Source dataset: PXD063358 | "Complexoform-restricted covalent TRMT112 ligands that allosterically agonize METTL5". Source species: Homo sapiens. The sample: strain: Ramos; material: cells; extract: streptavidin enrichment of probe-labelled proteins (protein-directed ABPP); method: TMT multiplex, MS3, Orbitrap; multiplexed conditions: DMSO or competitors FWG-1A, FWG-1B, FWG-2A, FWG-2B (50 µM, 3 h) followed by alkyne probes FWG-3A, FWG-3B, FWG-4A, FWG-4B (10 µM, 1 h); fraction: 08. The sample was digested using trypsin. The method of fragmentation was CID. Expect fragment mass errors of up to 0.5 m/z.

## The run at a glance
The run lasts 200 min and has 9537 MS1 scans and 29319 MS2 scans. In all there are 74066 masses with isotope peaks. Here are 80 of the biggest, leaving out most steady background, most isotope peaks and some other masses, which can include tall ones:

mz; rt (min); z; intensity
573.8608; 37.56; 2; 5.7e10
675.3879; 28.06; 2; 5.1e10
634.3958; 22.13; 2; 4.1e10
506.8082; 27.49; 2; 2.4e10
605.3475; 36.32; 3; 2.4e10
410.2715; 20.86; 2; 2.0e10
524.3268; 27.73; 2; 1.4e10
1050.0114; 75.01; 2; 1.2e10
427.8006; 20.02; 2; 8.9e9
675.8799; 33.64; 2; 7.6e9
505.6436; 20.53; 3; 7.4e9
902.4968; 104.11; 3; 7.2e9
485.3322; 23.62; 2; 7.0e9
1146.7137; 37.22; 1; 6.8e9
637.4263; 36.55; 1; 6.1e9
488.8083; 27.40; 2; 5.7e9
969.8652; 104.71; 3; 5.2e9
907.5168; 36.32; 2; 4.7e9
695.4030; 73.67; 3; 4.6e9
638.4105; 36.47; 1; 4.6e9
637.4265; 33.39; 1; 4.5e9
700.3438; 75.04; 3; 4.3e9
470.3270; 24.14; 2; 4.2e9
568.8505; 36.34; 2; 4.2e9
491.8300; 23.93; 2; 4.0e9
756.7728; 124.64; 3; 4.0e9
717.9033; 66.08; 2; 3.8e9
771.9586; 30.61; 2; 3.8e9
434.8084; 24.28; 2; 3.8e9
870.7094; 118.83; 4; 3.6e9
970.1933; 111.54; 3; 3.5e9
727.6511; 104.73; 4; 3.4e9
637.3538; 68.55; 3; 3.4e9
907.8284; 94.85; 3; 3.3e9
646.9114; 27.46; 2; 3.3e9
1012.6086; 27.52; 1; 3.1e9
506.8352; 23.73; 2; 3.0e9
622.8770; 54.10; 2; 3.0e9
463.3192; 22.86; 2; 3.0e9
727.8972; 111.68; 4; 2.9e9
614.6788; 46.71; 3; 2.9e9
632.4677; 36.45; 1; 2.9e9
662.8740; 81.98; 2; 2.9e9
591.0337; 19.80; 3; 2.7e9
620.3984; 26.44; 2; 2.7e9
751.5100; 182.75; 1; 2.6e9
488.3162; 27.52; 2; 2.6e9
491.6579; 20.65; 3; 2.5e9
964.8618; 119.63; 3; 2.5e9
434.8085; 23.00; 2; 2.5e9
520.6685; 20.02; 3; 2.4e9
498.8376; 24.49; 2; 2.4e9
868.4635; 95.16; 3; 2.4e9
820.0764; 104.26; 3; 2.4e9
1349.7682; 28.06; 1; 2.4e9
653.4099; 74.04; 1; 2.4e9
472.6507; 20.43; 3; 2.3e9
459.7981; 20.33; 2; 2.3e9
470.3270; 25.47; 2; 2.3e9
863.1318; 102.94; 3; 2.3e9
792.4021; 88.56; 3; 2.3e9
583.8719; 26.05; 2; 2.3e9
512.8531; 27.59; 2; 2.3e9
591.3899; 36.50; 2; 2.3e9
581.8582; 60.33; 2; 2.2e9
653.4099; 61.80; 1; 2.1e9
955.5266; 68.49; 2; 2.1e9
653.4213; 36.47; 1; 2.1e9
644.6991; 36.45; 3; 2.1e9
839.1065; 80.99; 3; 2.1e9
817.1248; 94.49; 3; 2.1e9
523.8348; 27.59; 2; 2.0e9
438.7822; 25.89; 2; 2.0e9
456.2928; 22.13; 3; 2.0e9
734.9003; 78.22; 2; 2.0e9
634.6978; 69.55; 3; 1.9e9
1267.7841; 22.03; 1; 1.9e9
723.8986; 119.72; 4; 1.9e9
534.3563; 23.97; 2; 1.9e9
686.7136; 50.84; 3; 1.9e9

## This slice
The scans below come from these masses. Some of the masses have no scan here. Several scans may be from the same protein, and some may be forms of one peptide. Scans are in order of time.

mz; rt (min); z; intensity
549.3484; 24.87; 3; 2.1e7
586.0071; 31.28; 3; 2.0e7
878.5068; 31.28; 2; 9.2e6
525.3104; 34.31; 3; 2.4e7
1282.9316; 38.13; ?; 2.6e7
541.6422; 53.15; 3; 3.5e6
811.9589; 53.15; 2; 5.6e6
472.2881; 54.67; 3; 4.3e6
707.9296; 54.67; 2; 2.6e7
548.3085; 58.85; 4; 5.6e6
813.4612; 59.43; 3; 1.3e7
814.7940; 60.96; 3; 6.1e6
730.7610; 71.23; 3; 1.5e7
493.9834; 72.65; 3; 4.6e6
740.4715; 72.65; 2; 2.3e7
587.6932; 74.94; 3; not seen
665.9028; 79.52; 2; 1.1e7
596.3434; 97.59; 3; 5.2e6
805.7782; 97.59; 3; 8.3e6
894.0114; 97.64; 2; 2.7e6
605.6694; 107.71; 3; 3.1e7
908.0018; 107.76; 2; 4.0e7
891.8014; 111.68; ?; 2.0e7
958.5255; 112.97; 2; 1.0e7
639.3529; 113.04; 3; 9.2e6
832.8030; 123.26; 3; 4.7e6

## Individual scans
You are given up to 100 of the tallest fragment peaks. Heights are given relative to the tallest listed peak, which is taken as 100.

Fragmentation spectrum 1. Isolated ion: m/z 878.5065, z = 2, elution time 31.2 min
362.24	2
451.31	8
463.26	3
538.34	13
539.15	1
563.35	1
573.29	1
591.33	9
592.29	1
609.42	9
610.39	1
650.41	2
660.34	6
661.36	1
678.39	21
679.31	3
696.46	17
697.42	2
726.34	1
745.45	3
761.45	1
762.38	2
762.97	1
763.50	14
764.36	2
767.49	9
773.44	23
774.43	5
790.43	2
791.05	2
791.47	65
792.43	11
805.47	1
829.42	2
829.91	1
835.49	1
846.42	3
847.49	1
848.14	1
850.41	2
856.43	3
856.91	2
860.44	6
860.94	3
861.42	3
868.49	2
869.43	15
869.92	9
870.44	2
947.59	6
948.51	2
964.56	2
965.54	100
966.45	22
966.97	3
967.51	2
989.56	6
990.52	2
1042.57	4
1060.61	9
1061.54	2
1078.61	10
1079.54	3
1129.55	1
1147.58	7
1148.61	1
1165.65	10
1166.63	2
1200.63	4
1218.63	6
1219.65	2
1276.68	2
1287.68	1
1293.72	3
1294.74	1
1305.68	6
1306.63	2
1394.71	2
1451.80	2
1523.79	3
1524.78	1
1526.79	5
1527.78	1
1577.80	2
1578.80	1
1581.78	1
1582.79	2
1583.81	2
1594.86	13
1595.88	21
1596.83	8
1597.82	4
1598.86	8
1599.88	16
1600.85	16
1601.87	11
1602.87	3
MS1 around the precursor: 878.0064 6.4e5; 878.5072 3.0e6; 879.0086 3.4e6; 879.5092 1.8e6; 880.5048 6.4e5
Proposed sequence: [+304.2071]-GTQSLPTASASK[+304.2071], probability 99%
Assignments:
mz,ion
965.54,y7
791.47,b5
773.44,b5-H2O
966.45,y7 iso1
678.39,b4
696.46,y4
869.43,p-H2O 2+
763.50,a5
538.34,y2
792.43,b5 iso1
1165.65,y9
1078.61,y8
1060.61,b8
591.33,b3
767.49,y5
609.42,y3
451.31,y1
1147.58,b9
660.34,b4-H2O
1218.63,b10
989.56,b7
860.44,a6
1305.68,b11
947.59,y7-H2O
1200.63,b10-H2O
1042.57,b8-H2O
463.26,b2
1293.72,y10
1079.54,y8 iso1
1394.71,y11
697.42,y4 iso1
868.49,y6
650.41,a4
1166.63,y9 iso1
362.24,b1
850.41,y6-H2O
1219.65,b10 iso1
1306.63,b11 iso1
990.52,b7 iso1
539.15,y2 iso1
610.39,y3 iso1
1294.74,y10 iso1

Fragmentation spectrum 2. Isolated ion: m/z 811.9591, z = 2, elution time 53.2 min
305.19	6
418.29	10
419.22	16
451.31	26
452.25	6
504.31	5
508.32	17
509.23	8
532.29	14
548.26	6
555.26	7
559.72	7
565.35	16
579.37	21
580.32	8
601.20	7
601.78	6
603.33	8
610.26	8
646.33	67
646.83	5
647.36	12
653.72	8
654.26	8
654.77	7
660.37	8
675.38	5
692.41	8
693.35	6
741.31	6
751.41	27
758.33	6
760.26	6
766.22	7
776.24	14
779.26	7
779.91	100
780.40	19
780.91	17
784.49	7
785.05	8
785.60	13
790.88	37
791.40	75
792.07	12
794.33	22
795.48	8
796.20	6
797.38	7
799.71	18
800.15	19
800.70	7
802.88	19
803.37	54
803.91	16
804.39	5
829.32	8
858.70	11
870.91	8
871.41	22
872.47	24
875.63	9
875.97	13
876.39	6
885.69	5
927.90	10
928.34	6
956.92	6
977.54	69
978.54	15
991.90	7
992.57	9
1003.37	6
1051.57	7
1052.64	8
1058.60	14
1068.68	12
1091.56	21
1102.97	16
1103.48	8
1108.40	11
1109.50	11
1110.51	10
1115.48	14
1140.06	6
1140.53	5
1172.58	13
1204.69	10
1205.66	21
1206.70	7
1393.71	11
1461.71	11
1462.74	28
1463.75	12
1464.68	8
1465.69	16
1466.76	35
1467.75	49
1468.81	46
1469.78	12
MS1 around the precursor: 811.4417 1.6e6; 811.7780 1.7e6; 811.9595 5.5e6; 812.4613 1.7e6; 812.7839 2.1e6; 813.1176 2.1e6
Proposed sequence: [+304.2071]-NLNPEWNK[+304.2071], probability 99%
Assignments:
mz,ion
977.54,y5
646.33,b3
803.37,p-H2O 2+
751.41,y3
451.31,y1
872.47,b5
1091.56,y6
565.35,y2
419.22,b1
978.54,y5 iso1
532.29,b2
1058.60,b6
1172.58,b7
1204.69,y7
452.25,y1 iso1
548.26,y2-NH3
504.31,a2

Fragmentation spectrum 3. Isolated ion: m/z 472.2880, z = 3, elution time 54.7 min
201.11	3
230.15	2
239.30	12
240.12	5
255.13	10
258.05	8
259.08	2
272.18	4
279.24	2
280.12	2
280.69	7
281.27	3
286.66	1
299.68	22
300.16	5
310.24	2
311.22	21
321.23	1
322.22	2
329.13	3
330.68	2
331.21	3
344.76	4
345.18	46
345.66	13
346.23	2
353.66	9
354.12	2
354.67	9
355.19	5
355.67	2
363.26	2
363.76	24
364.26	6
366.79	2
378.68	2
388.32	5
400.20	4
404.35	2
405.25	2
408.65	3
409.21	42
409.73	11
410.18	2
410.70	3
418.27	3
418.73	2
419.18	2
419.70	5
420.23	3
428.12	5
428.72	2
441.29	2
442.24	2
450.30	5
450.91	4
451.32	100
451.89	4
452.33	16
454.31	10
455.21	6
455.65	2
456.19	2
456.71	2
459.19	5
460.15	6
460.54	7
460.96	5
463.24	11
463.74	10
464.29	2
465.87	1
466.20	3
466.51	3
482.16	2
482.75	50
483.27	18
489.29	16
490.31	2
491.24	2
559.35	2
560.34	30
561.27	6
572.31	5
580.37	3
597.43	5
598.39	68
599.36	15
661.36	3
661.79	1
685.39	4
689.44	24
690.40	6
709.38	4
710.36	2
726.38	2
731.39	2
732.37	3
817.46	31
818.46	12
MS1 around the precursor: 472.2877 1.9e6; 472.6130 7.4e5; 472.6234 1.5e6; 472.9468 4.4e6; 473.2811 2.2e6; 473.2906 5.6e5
Proposed sequence: [+304.2071]-LAAEQFK[+304.2071], probability 99%
Assignments:
mz,ion
451.32,y1
598.39,y2
482.75,b6 2+
345.18,b4 2+
409.21,b5 2+
817.46,b5
560.34,b3
689.44,b4
363.76,y3 2+
299.68,y2 2+
489.29,b2
599.36,y2 iso1
818.46,b5 iso1
463.74,y5 2+
690.40,b4 iso1
561.27,b3 iso1
709.38,y3-NH3
418.27,b1
580.37,y2-H2O
726.38,y3
710.36,y3-NH3 iso1

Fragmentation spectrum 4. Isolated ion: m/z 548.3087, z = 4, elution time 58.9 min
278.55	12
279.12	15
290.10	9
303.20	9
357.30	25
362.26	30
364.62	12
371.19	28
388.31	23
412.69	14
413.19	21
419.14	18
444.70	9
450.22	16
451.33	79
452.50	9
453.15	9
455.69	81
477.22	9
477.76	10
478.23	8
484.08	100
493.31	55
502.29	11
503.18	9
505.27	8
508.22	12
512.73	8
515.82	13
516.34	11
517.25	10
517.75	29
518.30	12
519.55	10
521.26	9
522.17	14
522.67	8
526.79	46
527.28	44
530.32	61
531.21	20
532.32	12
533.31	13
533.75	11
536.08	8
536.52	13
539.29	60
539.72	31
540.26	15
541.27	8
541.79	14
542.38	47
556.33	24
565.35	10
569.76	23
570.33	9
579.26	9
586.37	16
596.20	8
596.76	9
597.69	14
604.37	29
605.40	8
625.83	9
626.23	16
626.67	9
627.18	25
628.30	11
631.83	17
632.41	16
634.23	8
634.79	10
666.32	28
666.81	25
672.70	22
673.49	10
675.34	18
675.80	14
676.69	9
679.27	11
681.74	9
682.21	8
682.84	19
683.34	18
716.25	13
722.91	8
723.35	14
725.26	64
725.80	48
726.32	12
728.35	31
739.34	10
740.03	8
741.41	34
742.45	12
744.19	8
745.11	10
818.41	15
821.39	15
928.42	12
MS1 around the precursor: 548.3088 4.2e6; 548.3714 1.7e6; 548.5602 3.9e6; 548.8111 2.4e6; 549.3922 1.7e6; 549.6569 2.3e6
Proposed sequence: [+304.2071]-VISHPTLPISITAHEDR, probability 99%
Assignments:
mz,ion
484.08,y13 3+
725.26,y13 2+
526.79,b7 2+
741.41,b4
728.35,y6
604.37,b3
627.18,y5
556.33,y4
569.76,y10 2+
419.14,y3
928.42,y8
742.45,b4 iso1
628.30,y5 iso1
290.10,y2
521.26,y9 2+
605.40,b3 iso1

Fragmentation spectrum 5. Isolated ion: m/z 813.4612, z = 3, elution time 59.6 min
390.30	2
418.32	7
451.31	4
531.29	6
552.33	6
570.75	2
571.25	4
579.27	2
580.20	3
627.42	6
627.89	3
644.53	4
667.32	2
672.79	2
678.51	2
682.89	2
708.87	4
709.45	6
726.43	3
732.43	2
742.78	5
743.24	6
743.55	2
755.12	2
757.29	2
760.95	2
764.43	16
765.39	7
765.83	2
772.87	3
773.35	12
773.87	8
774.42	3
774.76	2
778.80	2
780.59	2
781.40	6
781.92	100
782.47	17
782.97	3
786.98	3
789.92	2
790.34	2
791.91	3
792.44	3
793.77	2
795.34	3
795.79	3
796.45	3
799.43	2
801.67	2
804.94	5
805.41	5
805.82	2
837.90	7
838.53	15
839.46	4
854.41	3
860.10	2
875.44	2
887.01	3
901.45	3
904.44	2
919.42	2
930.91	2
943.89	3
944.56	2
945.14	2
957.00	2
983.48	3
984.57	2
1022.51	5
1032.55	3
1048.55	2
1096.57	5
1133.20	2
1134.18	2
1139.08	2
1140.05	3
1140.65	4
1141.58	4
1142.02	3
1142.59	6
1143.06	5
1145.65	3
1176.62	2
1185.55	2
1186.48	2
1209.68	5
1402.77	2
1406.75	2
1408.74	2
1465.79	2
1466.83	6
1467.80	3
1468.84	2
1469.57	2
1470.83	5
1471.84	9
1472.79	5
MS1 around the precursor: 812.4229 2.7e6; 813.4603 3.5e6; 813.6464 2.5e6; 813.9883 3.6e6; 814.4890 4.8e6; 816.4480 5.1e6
Proposed sequence: [+304.2071]-K[+304.2071]QFQLYEEPDTK[+304.2071], probability 99%
Assignments:
mz,ion
764.43,y4
773.35,b7 2+
765.39,y4 iso1
552.33,y2
1022.51,y6
451.31,y1
1140.65,b4
708.87,b6 2+

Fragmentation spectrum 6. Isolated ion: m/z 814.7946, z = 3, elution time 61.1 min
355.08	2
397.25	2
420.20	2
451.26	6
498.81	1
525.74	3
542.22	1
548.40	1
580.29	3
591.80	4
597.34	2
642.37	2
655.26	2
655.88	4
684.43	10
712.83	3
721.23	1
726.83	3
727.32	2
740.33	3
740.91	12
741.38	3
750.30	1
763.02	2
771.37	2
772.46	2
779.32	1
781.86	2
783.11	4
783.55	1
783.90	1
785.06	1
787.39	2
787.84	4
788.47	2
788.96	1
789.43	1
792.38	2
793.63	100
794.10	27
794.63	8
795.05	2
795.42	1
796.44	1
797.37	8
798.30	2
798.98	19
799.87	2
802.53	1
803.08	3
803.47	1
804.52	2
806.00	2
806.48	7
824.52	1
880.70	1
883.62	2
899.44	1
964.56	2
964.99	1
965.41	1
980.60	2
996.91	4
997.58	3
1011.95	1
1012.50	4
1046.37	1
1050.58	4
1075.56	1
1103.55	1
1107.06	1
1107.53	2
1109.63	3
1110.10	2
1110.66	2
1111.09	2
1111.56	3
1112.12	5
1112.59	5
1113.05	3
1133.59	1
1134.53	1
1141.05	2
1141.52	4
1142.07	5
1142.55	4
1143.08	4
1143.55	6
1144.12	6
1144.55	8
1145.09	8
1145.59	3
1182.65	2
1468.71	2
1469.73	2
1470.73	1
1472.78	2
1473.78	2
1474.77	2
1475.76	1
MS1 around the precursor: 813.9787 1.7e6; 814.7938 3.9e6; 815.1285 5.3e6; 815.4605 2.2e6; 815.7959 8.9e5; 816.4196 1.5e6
Proposed sequence: [+304.2071]-DYTSGAM[+15.9949]LTGELK[+304.2071]K[+304.2071], probability 90%
Assignments:
mz,ion
798.98,y9-H2O 2+
684.43,b3
451.26,y1
420.20,b1
771.37,b4

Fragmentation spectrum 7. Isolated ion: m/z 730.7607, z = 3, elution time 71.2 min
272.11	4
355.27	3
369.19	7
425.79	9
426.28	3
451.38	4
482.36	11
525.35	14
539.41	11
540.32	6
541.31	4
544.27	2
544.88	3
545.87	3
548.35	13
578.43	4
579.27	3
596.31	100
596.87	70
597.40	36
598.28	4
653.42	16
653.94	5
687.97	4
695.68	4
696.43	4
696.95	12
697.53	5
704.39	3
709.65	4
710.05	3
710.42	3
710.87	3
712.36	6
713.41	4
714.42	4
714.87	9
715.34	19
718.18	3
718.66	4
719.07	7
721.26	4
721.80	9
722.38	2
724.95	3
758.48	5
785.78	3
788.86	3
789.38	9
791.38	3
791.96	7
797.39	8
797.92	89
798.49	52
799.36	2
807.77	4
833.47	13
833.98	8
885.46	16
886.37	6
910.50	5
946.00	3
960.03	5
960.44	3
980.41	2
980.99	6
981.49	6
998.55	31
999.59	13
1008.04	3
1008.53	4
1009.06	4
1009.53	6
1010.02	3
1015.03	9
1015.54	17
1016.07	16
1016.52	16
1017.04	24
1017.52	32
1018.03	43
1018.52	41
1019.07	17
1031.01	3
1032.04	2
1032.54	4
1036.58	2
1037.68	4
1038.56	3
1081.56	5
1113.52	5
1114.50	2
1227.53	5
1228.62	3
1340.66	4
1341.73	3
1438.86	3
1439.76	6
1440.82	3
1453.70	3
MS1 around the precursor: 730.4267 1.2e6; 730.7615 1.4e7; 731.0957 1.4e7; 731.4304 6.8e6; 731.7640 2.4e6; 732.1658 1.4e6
Proposed sequence: [+304.2071]-K[+304.2071]ILNDLSSDAPGVPR, probability 99%
Assignments:
mz,ion
596.31,y6
797.92,b9 2+
596.87,b5 2+
998.55,y10
885.46,y9
653.42,b6 2+
525.35,y5
833.47,b10 2+
548.35,y11-H2O 2+
999.59,y10 iso1
696.95,b7 2+
482.36,b3 2+
539.41,b4 2+
789.38,b9-H2O 2+ or b9-NH3 2+
425.79,b2 2+
886.37,y9 iso1
1227.53,y12
960.03,b13 2+
1113.52,y11
910.50,b12 2+
1340.66,y13
272.11,y2
1228.62,y12 iso1
1341.73,y13 iso1
1453.70,y14
1114.50,y11 iso1

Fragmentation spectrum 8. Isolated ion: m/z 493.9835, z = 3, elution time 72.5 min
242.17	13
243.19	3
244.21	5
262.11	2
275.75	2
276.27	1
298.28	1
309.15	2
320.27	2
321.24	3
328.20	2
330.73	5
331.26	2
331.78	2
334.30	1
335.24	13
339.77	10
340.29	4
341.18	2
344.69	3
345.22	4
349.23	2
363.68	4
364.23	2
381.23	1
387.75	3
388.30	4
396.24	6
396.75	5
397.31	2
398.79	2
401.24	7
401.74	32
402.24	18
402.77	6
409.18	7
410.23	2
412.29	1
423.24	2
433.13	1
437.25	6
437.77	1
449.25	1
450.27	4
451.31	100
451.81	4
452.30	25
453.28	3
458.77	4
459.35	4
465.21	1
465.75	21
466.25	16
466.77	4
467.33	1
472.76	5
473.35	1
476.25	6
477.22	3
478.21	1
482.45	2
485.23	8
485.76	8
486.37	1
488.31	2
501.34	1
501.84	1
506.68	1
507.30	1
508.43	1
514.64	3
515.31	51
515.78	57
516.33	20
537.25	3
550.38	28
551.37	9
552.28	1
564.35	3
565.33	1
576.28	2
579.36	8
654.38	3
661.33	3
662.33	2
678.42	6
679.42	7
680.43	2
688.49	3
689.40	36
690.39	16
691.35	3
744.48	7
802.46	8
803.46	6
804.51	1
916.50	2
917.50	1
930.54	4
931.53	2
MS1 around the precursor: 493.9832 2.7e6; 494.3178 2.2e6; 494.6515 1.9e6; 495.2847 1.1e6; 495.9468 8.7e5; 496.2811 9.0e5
Proposed sequence: [+304.2071]-DVGILQVK[+304.2071], probability 98%
Assignments:
mz,ion
451.31,y1
515.78,b7 2+
689.40,b4
401.74,b5 2+
550.38,y2
465.75,b6 2+
690.39,b4 iso1
339.77,y3 2+
551.37,y2 iso1
802.46,b5
678.42,y3
930.54,b6
576.28,b3
931.53,b6 iso1

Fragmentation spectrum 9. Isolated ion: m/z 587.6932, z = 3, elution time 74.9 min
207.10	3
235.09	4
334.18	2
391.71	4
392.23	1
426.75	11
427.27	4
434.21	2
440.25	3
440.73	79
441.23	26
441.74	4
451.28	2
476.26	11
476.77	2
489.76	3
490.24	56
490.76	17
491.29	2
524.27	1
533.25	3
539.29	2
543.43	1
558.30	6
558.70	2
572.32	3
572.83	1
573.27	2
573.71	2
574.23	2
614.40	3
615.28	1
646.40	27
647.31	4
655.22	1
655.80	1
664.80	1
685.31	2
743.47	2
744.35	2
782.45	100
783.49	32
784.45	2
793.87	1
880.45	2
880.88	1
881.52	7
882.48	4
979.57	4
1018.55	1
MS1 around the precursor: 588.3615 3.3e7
Proposed sequence: [+304.2071]-EVLPHVPLGVIQR, probability 99%
Assignments:
mz,ion
782.45,y7
440.73,b5 2+
490.24,b6 2+
783.49,y7 iso1
646.40,b3
441.23,y8 2+
881.52,y8
558.30,y10 2+
647.31,b3 iso1
979.57,b6
882.48,y8 iso1
391.71,y7 2+
533.25,b2
572.32,y5
880.45,b5
743.47,b4
434.21,b1
1018.55,y9

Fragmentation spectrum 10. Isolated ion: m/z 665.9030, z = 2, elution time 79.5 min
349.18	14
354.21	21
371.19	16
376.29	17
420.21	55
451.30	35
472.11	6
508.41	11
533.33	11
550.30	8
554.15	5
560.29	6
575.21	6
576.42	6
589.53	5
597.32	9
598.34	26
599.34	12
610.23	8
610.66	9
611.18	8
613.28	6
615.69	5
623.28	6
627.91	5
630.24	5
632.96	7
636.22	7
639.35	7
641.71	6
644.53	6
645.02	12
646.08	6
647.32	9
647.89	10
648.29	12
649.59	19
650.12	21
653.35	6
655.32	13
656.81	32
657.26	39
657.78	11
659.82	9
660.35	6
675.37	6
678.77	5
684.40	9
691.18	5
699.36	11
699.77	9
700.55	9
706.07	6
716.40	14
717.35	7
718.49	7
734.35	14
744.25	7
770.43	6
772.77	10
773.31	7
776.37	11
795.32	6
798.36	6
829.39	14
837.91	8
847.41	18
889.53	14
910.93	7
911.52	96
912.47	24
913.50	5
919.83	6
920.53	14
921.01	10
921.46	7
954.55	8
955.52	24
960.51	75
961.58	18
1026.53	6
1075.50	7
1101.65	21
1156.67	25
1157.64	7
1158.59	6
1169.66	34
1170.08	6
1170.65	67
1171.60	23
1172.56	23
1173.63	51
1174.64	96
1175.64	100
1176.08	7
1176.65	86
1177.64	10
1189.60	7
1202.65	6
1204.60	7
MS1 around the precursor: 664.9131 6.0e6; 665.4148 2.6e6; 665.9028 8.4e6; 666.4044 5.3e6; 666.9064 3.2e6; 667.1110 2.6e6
Proposed sequence: [+304.2071]-DLNSILPVR, probability 99%
Assignments:
mz,ion
911.52,y8
960.51,b6
420.21,b1
657.26,p-H2O 2+
1156.67,b8
912.47,y8 iso1
354.21,y3-NH3
847.41,b5
961.58,b6 iso1
371.19,y3
716.40,b4-H2O
734.35,b4
829.39,b5-H2O
533.33,b2
647.32,b3
597.32,y5
684.40,y6
1157.64,b8 iso1
798.36,y7
630.24,b3-NH3

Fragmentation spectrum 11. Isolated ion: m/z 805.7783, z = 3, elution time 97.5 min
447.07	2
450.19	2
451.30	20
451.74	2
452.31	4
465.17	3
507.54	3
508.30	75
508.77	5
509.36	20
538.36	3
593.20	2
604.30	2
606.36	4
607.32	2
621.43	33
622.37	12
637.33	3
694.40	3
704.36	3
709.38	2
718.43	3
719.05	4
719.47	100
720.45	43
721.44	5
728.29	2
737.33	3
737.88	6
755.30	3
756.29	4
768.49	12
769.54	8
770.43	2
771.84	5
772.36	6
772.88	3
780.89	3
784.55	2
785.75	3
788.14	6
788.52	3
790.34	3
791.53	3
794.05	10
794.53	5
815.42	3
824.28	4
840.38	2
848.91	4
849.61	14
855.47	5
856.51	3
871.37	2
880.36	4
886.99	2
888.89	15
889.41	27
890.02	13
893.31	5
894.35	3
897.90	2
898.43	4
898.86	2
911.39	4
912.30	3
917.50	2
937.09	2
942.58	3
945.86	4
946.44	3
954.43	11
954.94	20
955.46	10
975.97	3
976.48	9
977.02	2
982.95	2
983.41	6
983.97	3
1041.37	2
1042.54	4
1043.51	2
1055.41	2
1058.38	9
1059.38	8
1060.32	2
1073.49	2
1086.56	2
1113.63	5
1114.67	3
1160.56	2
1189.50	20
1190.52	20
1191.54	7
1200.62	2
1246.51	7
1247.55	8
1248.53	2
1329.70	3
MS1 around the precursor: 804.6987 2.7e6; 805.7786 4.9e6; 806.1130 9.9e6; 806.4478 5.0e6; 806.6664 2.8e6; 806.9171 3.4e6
Proposed sequence: [+304.2071]-STLLPPEASEGSSSFLGK[+304.2071], probability 99%
Assignments:
mz,ion
719.47,b4
508.30,y2
720.45,b4 iso1
621.43,y3
451.30,y1
954.94,b16 2+
888.89,b15-H2O 2+
622.37,y3 iso1
768.49,y4
855.47,y5
1113.63,b8
606.36,b3
1042.54,b7
848.91,y14 2+
942.58,y6
1114.67,b8 iso1
1329.70,b10
856.51,y5 iso1
1043.51,b7 iso1
1200.62,b9
1086.56,y8
607.32,b3 iso1

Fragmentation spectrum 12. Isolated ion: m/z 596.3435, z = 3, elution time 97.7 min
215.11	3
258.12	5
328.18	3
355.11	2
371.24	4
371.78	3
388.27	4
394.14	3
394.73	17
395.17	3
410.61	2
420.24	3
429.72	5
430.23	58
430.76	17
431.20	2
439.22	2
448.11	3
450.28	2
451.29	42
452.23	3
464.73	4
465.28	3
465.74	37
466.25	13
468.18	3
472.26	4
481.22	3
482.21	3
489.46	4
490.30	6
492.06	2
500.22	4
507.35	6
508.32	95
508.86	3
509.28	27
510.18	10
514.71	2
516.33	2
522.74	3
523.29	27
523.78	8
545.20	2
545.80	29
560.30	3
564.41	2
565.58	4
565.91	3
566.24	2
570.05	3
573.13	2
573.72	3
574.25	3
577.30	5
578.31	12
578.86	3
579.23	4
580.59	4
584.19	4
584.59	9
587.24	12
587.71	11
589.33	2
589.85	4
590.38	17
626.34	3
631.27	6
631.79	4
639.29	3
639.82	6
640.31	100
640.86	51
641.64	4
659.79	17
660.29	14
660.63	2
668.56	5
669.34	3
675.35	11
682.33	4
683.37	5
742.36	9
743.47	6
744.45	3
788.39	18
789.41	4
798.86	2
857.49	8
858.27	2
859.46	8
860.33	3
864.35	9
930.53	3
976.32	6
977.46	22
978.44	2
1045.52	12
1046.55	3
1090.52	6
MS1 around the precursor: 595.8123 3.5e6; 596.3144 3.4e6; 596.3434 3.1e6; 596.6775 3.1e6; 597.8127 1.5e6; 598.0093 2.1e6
Proposed sequence: [+304.2071]-AADLLAADFSGK[+304.2071], probability 99%
Assignments:
mz,ion
640.31,b10 2+
508.32,y2
430.23,b6 2+
451.29,y1
465.74,b7 2+
523.29,b8 2+
788.39,b5
659.79,b11-H2O 2+
394.73,b5 2+
590.38,p-H2O 3+
578.31,y3-NH3
1045.52,b8
675.35,b4
587.71,b9-H2O 2+
742.36,y4
859.46,b6
857.49,y5
490.30,y2-H2O
577.30,y3-H2O
464.73,y6 2+
500.22,y7 2+
789.41,b5 iso1
1046.55,b8 iso1
452.23,y1 iso1
930.53,b7
860.33,b6 iso1

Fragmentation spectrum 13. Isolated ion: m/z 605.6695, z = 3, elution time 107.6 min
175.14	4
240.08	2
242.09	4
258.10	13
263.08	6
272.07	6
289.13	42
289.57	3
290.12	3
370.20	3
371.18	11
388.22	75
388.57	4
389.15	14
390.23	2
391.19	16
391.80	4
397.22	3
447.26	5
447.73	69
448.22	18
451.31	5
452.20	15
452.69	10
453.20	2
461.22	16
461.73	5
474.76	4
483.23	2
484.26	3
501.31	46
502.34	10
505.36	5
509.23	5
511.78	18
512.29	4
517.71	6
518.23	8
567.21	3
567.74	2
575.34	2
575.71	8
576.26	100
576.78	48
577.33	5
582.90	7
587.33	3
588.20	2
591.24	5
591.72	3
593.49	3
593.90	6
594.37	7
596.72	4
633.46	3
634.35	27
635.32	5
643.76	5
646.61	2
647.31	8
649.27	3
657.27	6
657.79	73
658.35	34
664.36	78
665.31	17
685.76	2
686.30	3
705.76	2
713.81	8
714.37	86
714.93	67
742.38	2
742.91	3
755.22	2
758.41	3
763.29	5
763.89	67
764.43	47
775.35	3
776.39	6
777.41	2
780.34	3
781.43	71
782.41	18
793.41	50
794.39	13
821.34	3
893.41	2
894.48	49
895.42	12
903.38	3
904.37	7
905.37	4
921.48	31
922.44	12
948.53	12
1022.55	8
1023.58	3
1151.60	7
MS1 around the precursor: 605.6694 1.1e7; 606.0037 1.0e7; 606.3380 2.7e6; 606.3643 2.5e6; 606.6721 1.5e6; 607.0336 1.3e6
Proposed sequence: [+304.2071]-TVEFLQEYIVNR, probability 99%
Assignments:
mz,ion
576.26,b7 2+
714.37,b9 2+
664.36,y5
388.22,y3
657.79,b8 2+
781.43,b4
763.89,b10 2+
793.41,y6
894.48,b5
501.31,y4
289.13,y2
921.48,y7
634.35,b3
511.78,b6 2+
782.41,b4 iso1
665.31,y5 iso1
391.19,b4 2+
461.22,y7 2+
452.20,y7-H2O 2+
794.39,y6 iso1
895.42,b5 iso1
922.44,y7 iso1
371.18,y3-NH3
502.34,y4 iso1
1022.55,b6
1151.60,b7
635.32,b3 iso1
505.36,b2
175.14,y1
484.26,y4-NH3
397.22,y6 2+
370.20,y3-H2O
1023.58,b6 iso1

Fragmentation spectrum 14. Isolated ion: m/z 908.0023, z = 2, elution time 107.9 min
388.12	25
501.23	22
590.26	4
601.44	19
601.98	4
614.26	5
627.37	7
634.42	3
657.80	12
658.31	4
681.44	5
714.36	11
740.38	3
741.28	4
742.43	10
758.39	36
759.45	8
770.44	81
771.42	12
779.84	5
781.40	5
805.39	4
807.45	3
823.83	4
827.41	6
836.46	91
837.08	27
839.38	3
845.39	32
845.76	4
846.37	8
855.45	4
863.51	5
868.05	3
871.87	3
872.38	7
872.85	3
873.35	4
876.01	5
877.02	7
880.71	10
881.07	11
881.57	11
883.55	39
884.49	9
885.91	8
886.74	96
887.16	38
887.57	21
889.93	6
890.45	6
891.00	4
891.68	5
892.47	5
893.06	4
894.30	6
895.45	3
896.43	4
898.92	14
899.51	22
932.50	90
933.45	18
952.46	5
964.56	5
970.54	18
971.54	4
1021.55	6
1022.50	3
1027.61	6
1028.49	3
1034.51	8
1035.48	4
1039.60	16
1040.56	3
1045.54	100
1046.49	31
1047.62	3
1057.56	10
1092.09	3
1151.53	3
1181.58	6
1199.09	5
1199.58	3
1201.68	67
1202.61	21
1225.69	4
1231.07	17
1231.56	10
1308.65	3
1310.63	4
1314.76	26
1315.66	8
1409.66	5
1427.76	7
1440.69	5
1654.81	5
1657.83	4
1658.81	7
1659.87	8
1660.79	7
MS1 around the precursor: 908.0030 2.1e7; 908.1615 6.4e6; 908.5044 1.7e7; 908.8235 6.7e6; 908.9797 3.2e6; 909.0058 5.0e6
The same neutral mass as scan 13, at another charge and at about the same time. Shared peaks include that scan's b3, b4, b7, y3 and y4.
Proposed sequence: [+304.2071]-TVEFLQEYIVNR, probability 90%
Assignments:
mz,ion
1314.76,b8
388.12,y3
501.23,y4
898.92,p-H2O 2+
1034.51,y8
1315.66,b8 iso1
1427.76,b9
1181.58,y9
781.40,b4
1310.63,y10
1035.48,y8 iso1
634.42,b3
1151.53,b7

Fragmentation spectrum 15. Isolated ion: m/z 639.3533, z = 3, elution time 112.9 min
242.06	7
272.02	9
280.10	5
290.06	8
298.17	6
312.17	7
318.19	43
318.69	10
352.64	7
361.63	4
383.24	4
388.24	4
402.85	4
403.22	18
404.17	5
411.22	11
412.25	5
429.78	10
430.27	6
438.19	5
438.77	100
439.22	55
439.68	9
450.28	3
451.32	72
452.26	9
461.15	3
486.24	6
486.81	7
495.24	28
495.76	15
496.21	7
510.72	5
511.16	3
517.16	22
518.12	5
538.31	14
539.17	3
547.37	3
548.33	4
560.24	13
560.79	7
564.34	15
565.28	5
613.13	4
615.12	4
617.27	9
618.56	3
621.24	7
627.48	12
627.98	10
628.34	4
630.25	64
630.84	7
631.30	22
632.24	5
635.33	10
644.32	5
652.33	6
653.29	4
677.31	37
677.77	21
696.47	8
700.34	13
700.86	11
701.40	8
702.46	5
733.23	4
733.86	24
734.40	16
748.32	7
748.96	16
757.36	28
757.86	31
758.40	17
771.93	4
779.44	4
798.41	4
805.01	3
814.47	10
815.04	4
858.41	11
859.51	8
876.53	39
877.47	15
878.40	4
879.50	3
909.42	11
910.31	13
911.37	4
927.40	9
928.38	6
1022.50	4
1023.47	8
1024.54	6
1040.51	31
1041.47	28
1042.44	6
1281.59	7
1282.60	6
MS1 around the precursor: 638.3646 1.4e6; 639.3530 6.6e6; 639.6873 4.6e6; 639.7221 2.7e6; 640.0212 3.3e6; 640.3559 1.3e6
Proposed sequence: [+42.0106]-SC[+57.0215]INLPTVLPGSPSK[+304.2071], probability 99%
Assignments:
mz,ion
438.77,y6 2+
451.32,y1
630.25,b5
318.19,y3 2+
876.53,y6
757.86,y12 2+
1040.51,b9
495.24,y7 2+
733.86,b14 2+
517.16,b4
403.22,b3
877.47,y6 iso1
538.31,y2
700.34,y11 2+
560.24,b10-H2O 2+
909.42,b8-H2O
858.41,y6-H2O
635.33,y3
814.47,y13 2+
617.27,y3-H2O
452.26,y1 iso1
927.40,b8
272.02,b2-H2O
1023.47,b9-NH3
290.06,b2
1281.59,b12
1282.60,b12 iso1
928.38,b8 iso1
1024.54,b9-NH3 iso1
518.12,b4 iso1
404.17,b3 iso1
1022.50,b9-H2O
779.44,y5
539.17,y2 iso1

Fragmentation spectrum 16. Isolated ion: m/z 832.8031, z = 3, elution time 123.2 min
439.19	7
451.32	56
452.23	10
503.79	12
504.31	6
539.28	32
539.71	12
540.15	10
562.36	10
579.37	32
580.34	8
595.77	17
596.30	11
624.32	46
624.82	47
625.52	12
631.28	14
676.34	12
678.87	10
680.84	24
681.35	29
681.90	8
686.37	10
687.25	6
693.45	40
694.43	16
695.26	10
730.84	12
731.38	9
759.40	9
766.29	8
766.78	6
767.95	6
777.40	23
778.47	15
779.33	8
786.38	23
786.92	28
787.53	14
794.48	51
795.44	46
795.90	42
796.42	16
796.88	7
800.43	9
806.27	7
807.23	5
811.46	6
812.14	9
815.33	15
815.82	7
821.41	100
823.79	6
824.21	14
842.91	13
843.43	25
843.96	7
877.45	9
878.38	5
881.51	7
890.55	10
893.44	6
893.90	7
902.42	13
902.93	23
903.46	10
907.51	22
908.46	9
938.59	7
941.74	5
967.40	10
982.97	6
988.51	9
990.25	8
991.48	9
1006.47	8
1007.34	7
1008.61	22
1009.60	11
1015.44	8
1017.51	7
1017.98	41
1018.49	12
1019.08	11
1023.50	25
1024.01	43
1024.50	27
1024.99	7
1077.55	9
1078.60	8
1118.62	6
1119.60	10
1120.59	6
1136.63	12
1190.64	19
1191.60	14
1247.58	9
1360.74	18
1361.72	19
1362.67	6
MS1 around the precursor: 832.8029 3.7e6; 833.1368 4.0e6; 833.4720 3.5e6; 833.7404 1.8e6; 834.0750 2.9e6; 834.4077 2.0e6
Proposed sequence: [+304.2071]-EAC[+57.0215]IVEALGIQTLTNQK[+304.2071], probability 99%
Assignments:
mz,ion
451.32,y1
794.48,y4
624.82,b9 2+
1024.01,b16 2+
795.90,b12 2+
693.45,y3
539.28,b7 2+
579.37,y2
681.35,b10 2+
777.40,y4-NH3
907.51,y5
1008.61,y6
1190.64,b8
1360.74,b10
595.77,b8 2+
694.43,y3 iso1
1191.60,b8 iso1
902.42,b14 2+
1136.63,y7
1009.60,y6 iso1
890.55,y5-NH3
452.23,y1 iso1
1119.60,y7-NH3
562.36,y2-NH3
1077.55,b7
988.51,b6-H2O
1247.58,b9
877.45,b5
908.46,y5 iso1
580.34,y2 iso1
1006.47,b6
893.44,b14-H2O 2+
1118.62,y7-H2O
1120.59,y7-NH3 iso1
878.38,b5 iso1

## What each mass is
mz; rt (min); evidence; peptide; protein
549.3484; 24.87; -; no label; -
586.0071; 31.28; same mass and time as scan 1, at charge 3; [+304.2071]-GTQSLPTASASK[+304.2071]; AUP1
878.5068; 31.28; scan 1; [+304.2071]-GTQSLPTASASK[+304.2071]; AUP1
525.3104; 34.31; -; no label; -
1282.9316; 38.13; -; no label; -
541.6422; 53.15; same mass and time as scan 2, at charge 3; [+304.2071]-NLNPEWNK[+304.2071]; MCTP2 (or a close relative)
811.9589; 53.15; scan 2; [+304.2071]-NLNPEWNK[+304.2071]; MCTP2 (or a close relative)
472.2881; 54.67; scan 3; [+304.2071]-LAAEQFK[+304.2071]; AKAP8
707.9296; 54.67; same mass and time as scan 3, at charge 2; [+304.2071]-LAAEQFK[+304.2071]; AKAP8
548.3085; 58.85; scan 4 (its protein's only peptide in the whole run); [+304.2071]-VISHPTLPISITAHEDR; STRN (rests on one peptide)
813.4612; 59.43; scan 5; [+304.2071]-K[+304.2071]QFQLYEEPDTK[+304.2071]; AKAP8
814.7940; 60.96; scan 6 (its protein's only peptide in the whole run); [+304.2071]-DYTSGAM[+15.9949]LTGELK[+304.2071]K[+304.2071]; WARS1 (rests on one peptide)
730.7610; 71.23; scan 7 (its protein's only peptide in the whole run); [+304.2071]-K[+304.2071]ILNDLSSDAPGVPR; CREB1 (rests on one peptide)
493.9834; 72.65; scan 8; [+304.2071]-DVGILQVK[+304.2071]; MCTP2
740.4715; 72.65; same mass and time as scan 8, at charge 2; [+304.2071]-DVGILQVK[+304.2071]; MCTP2
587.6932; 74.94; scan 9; [+304.2071]-EVLPHVPLGVIQR; AUP1
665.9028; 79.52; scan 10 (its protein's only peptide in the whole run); [+304.2071]-DLNSILPVR; TENT2 (rests on one peptide)
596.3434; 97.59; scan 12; [+304.2071]-AADLLAADFSGK[+304.2071]; MCTP2
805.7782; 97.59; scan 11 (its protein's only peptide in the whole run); [+304.2071]-STLLPPEASEGSSSFLGK[+304.2071]; ENDOD1 (rests on one peptide)
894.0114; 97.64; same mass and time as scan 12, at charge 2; [+304.2071]-AADLLAADFSGK[+304.2071]; MCTP2
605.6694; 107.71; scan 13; [+304.2071]-TVEFLQEYIVNR; AKAP8
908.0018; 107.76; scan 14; [+304.2071]-TVEFLQEYIVNR; AKAP8
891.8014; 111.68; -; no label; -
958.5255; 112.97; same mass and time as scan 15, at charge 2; [+42.0106]-SC[+57.0215]INLPTVLPGSPSK[+304.2071]; TK1
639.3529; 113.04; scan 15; [+42.0106]-SC[+57.0215]INLPTVLPGSPSK[+304.2071]; TK1
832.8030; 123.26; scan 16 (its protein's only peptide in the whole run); [+304.2071]-EAC[+57.0215]IVEALGIQTLTNQK[+304.2071]; ANKLE1 (rests on one peptide)

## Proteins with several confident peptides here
- Scans 1 and 9: 2 peptides of Lipid droplet-regulating VLDL assembly factor AUP1 (AUP1, Q9Y679). These scans cover residues 306-318 and 348-359 of its 410 residues.
- Scans 2, 8 and 12: 3 peptides of Multiple C2 and transmembrane domain-containing protein 2 (MCTP2, Q6DN12). These scans cover residues 507-514, 518-529 and 551-558 of its 878 residues. 1 of the peptides could also come from a close relative.
- Scans 3, 5, 13 and 14: 3 peptides of A-kinase anchor protein 8 (AKAP8, O43823). These scans cover residues 306-317, 429-440 and 510-516 of its 692 residues.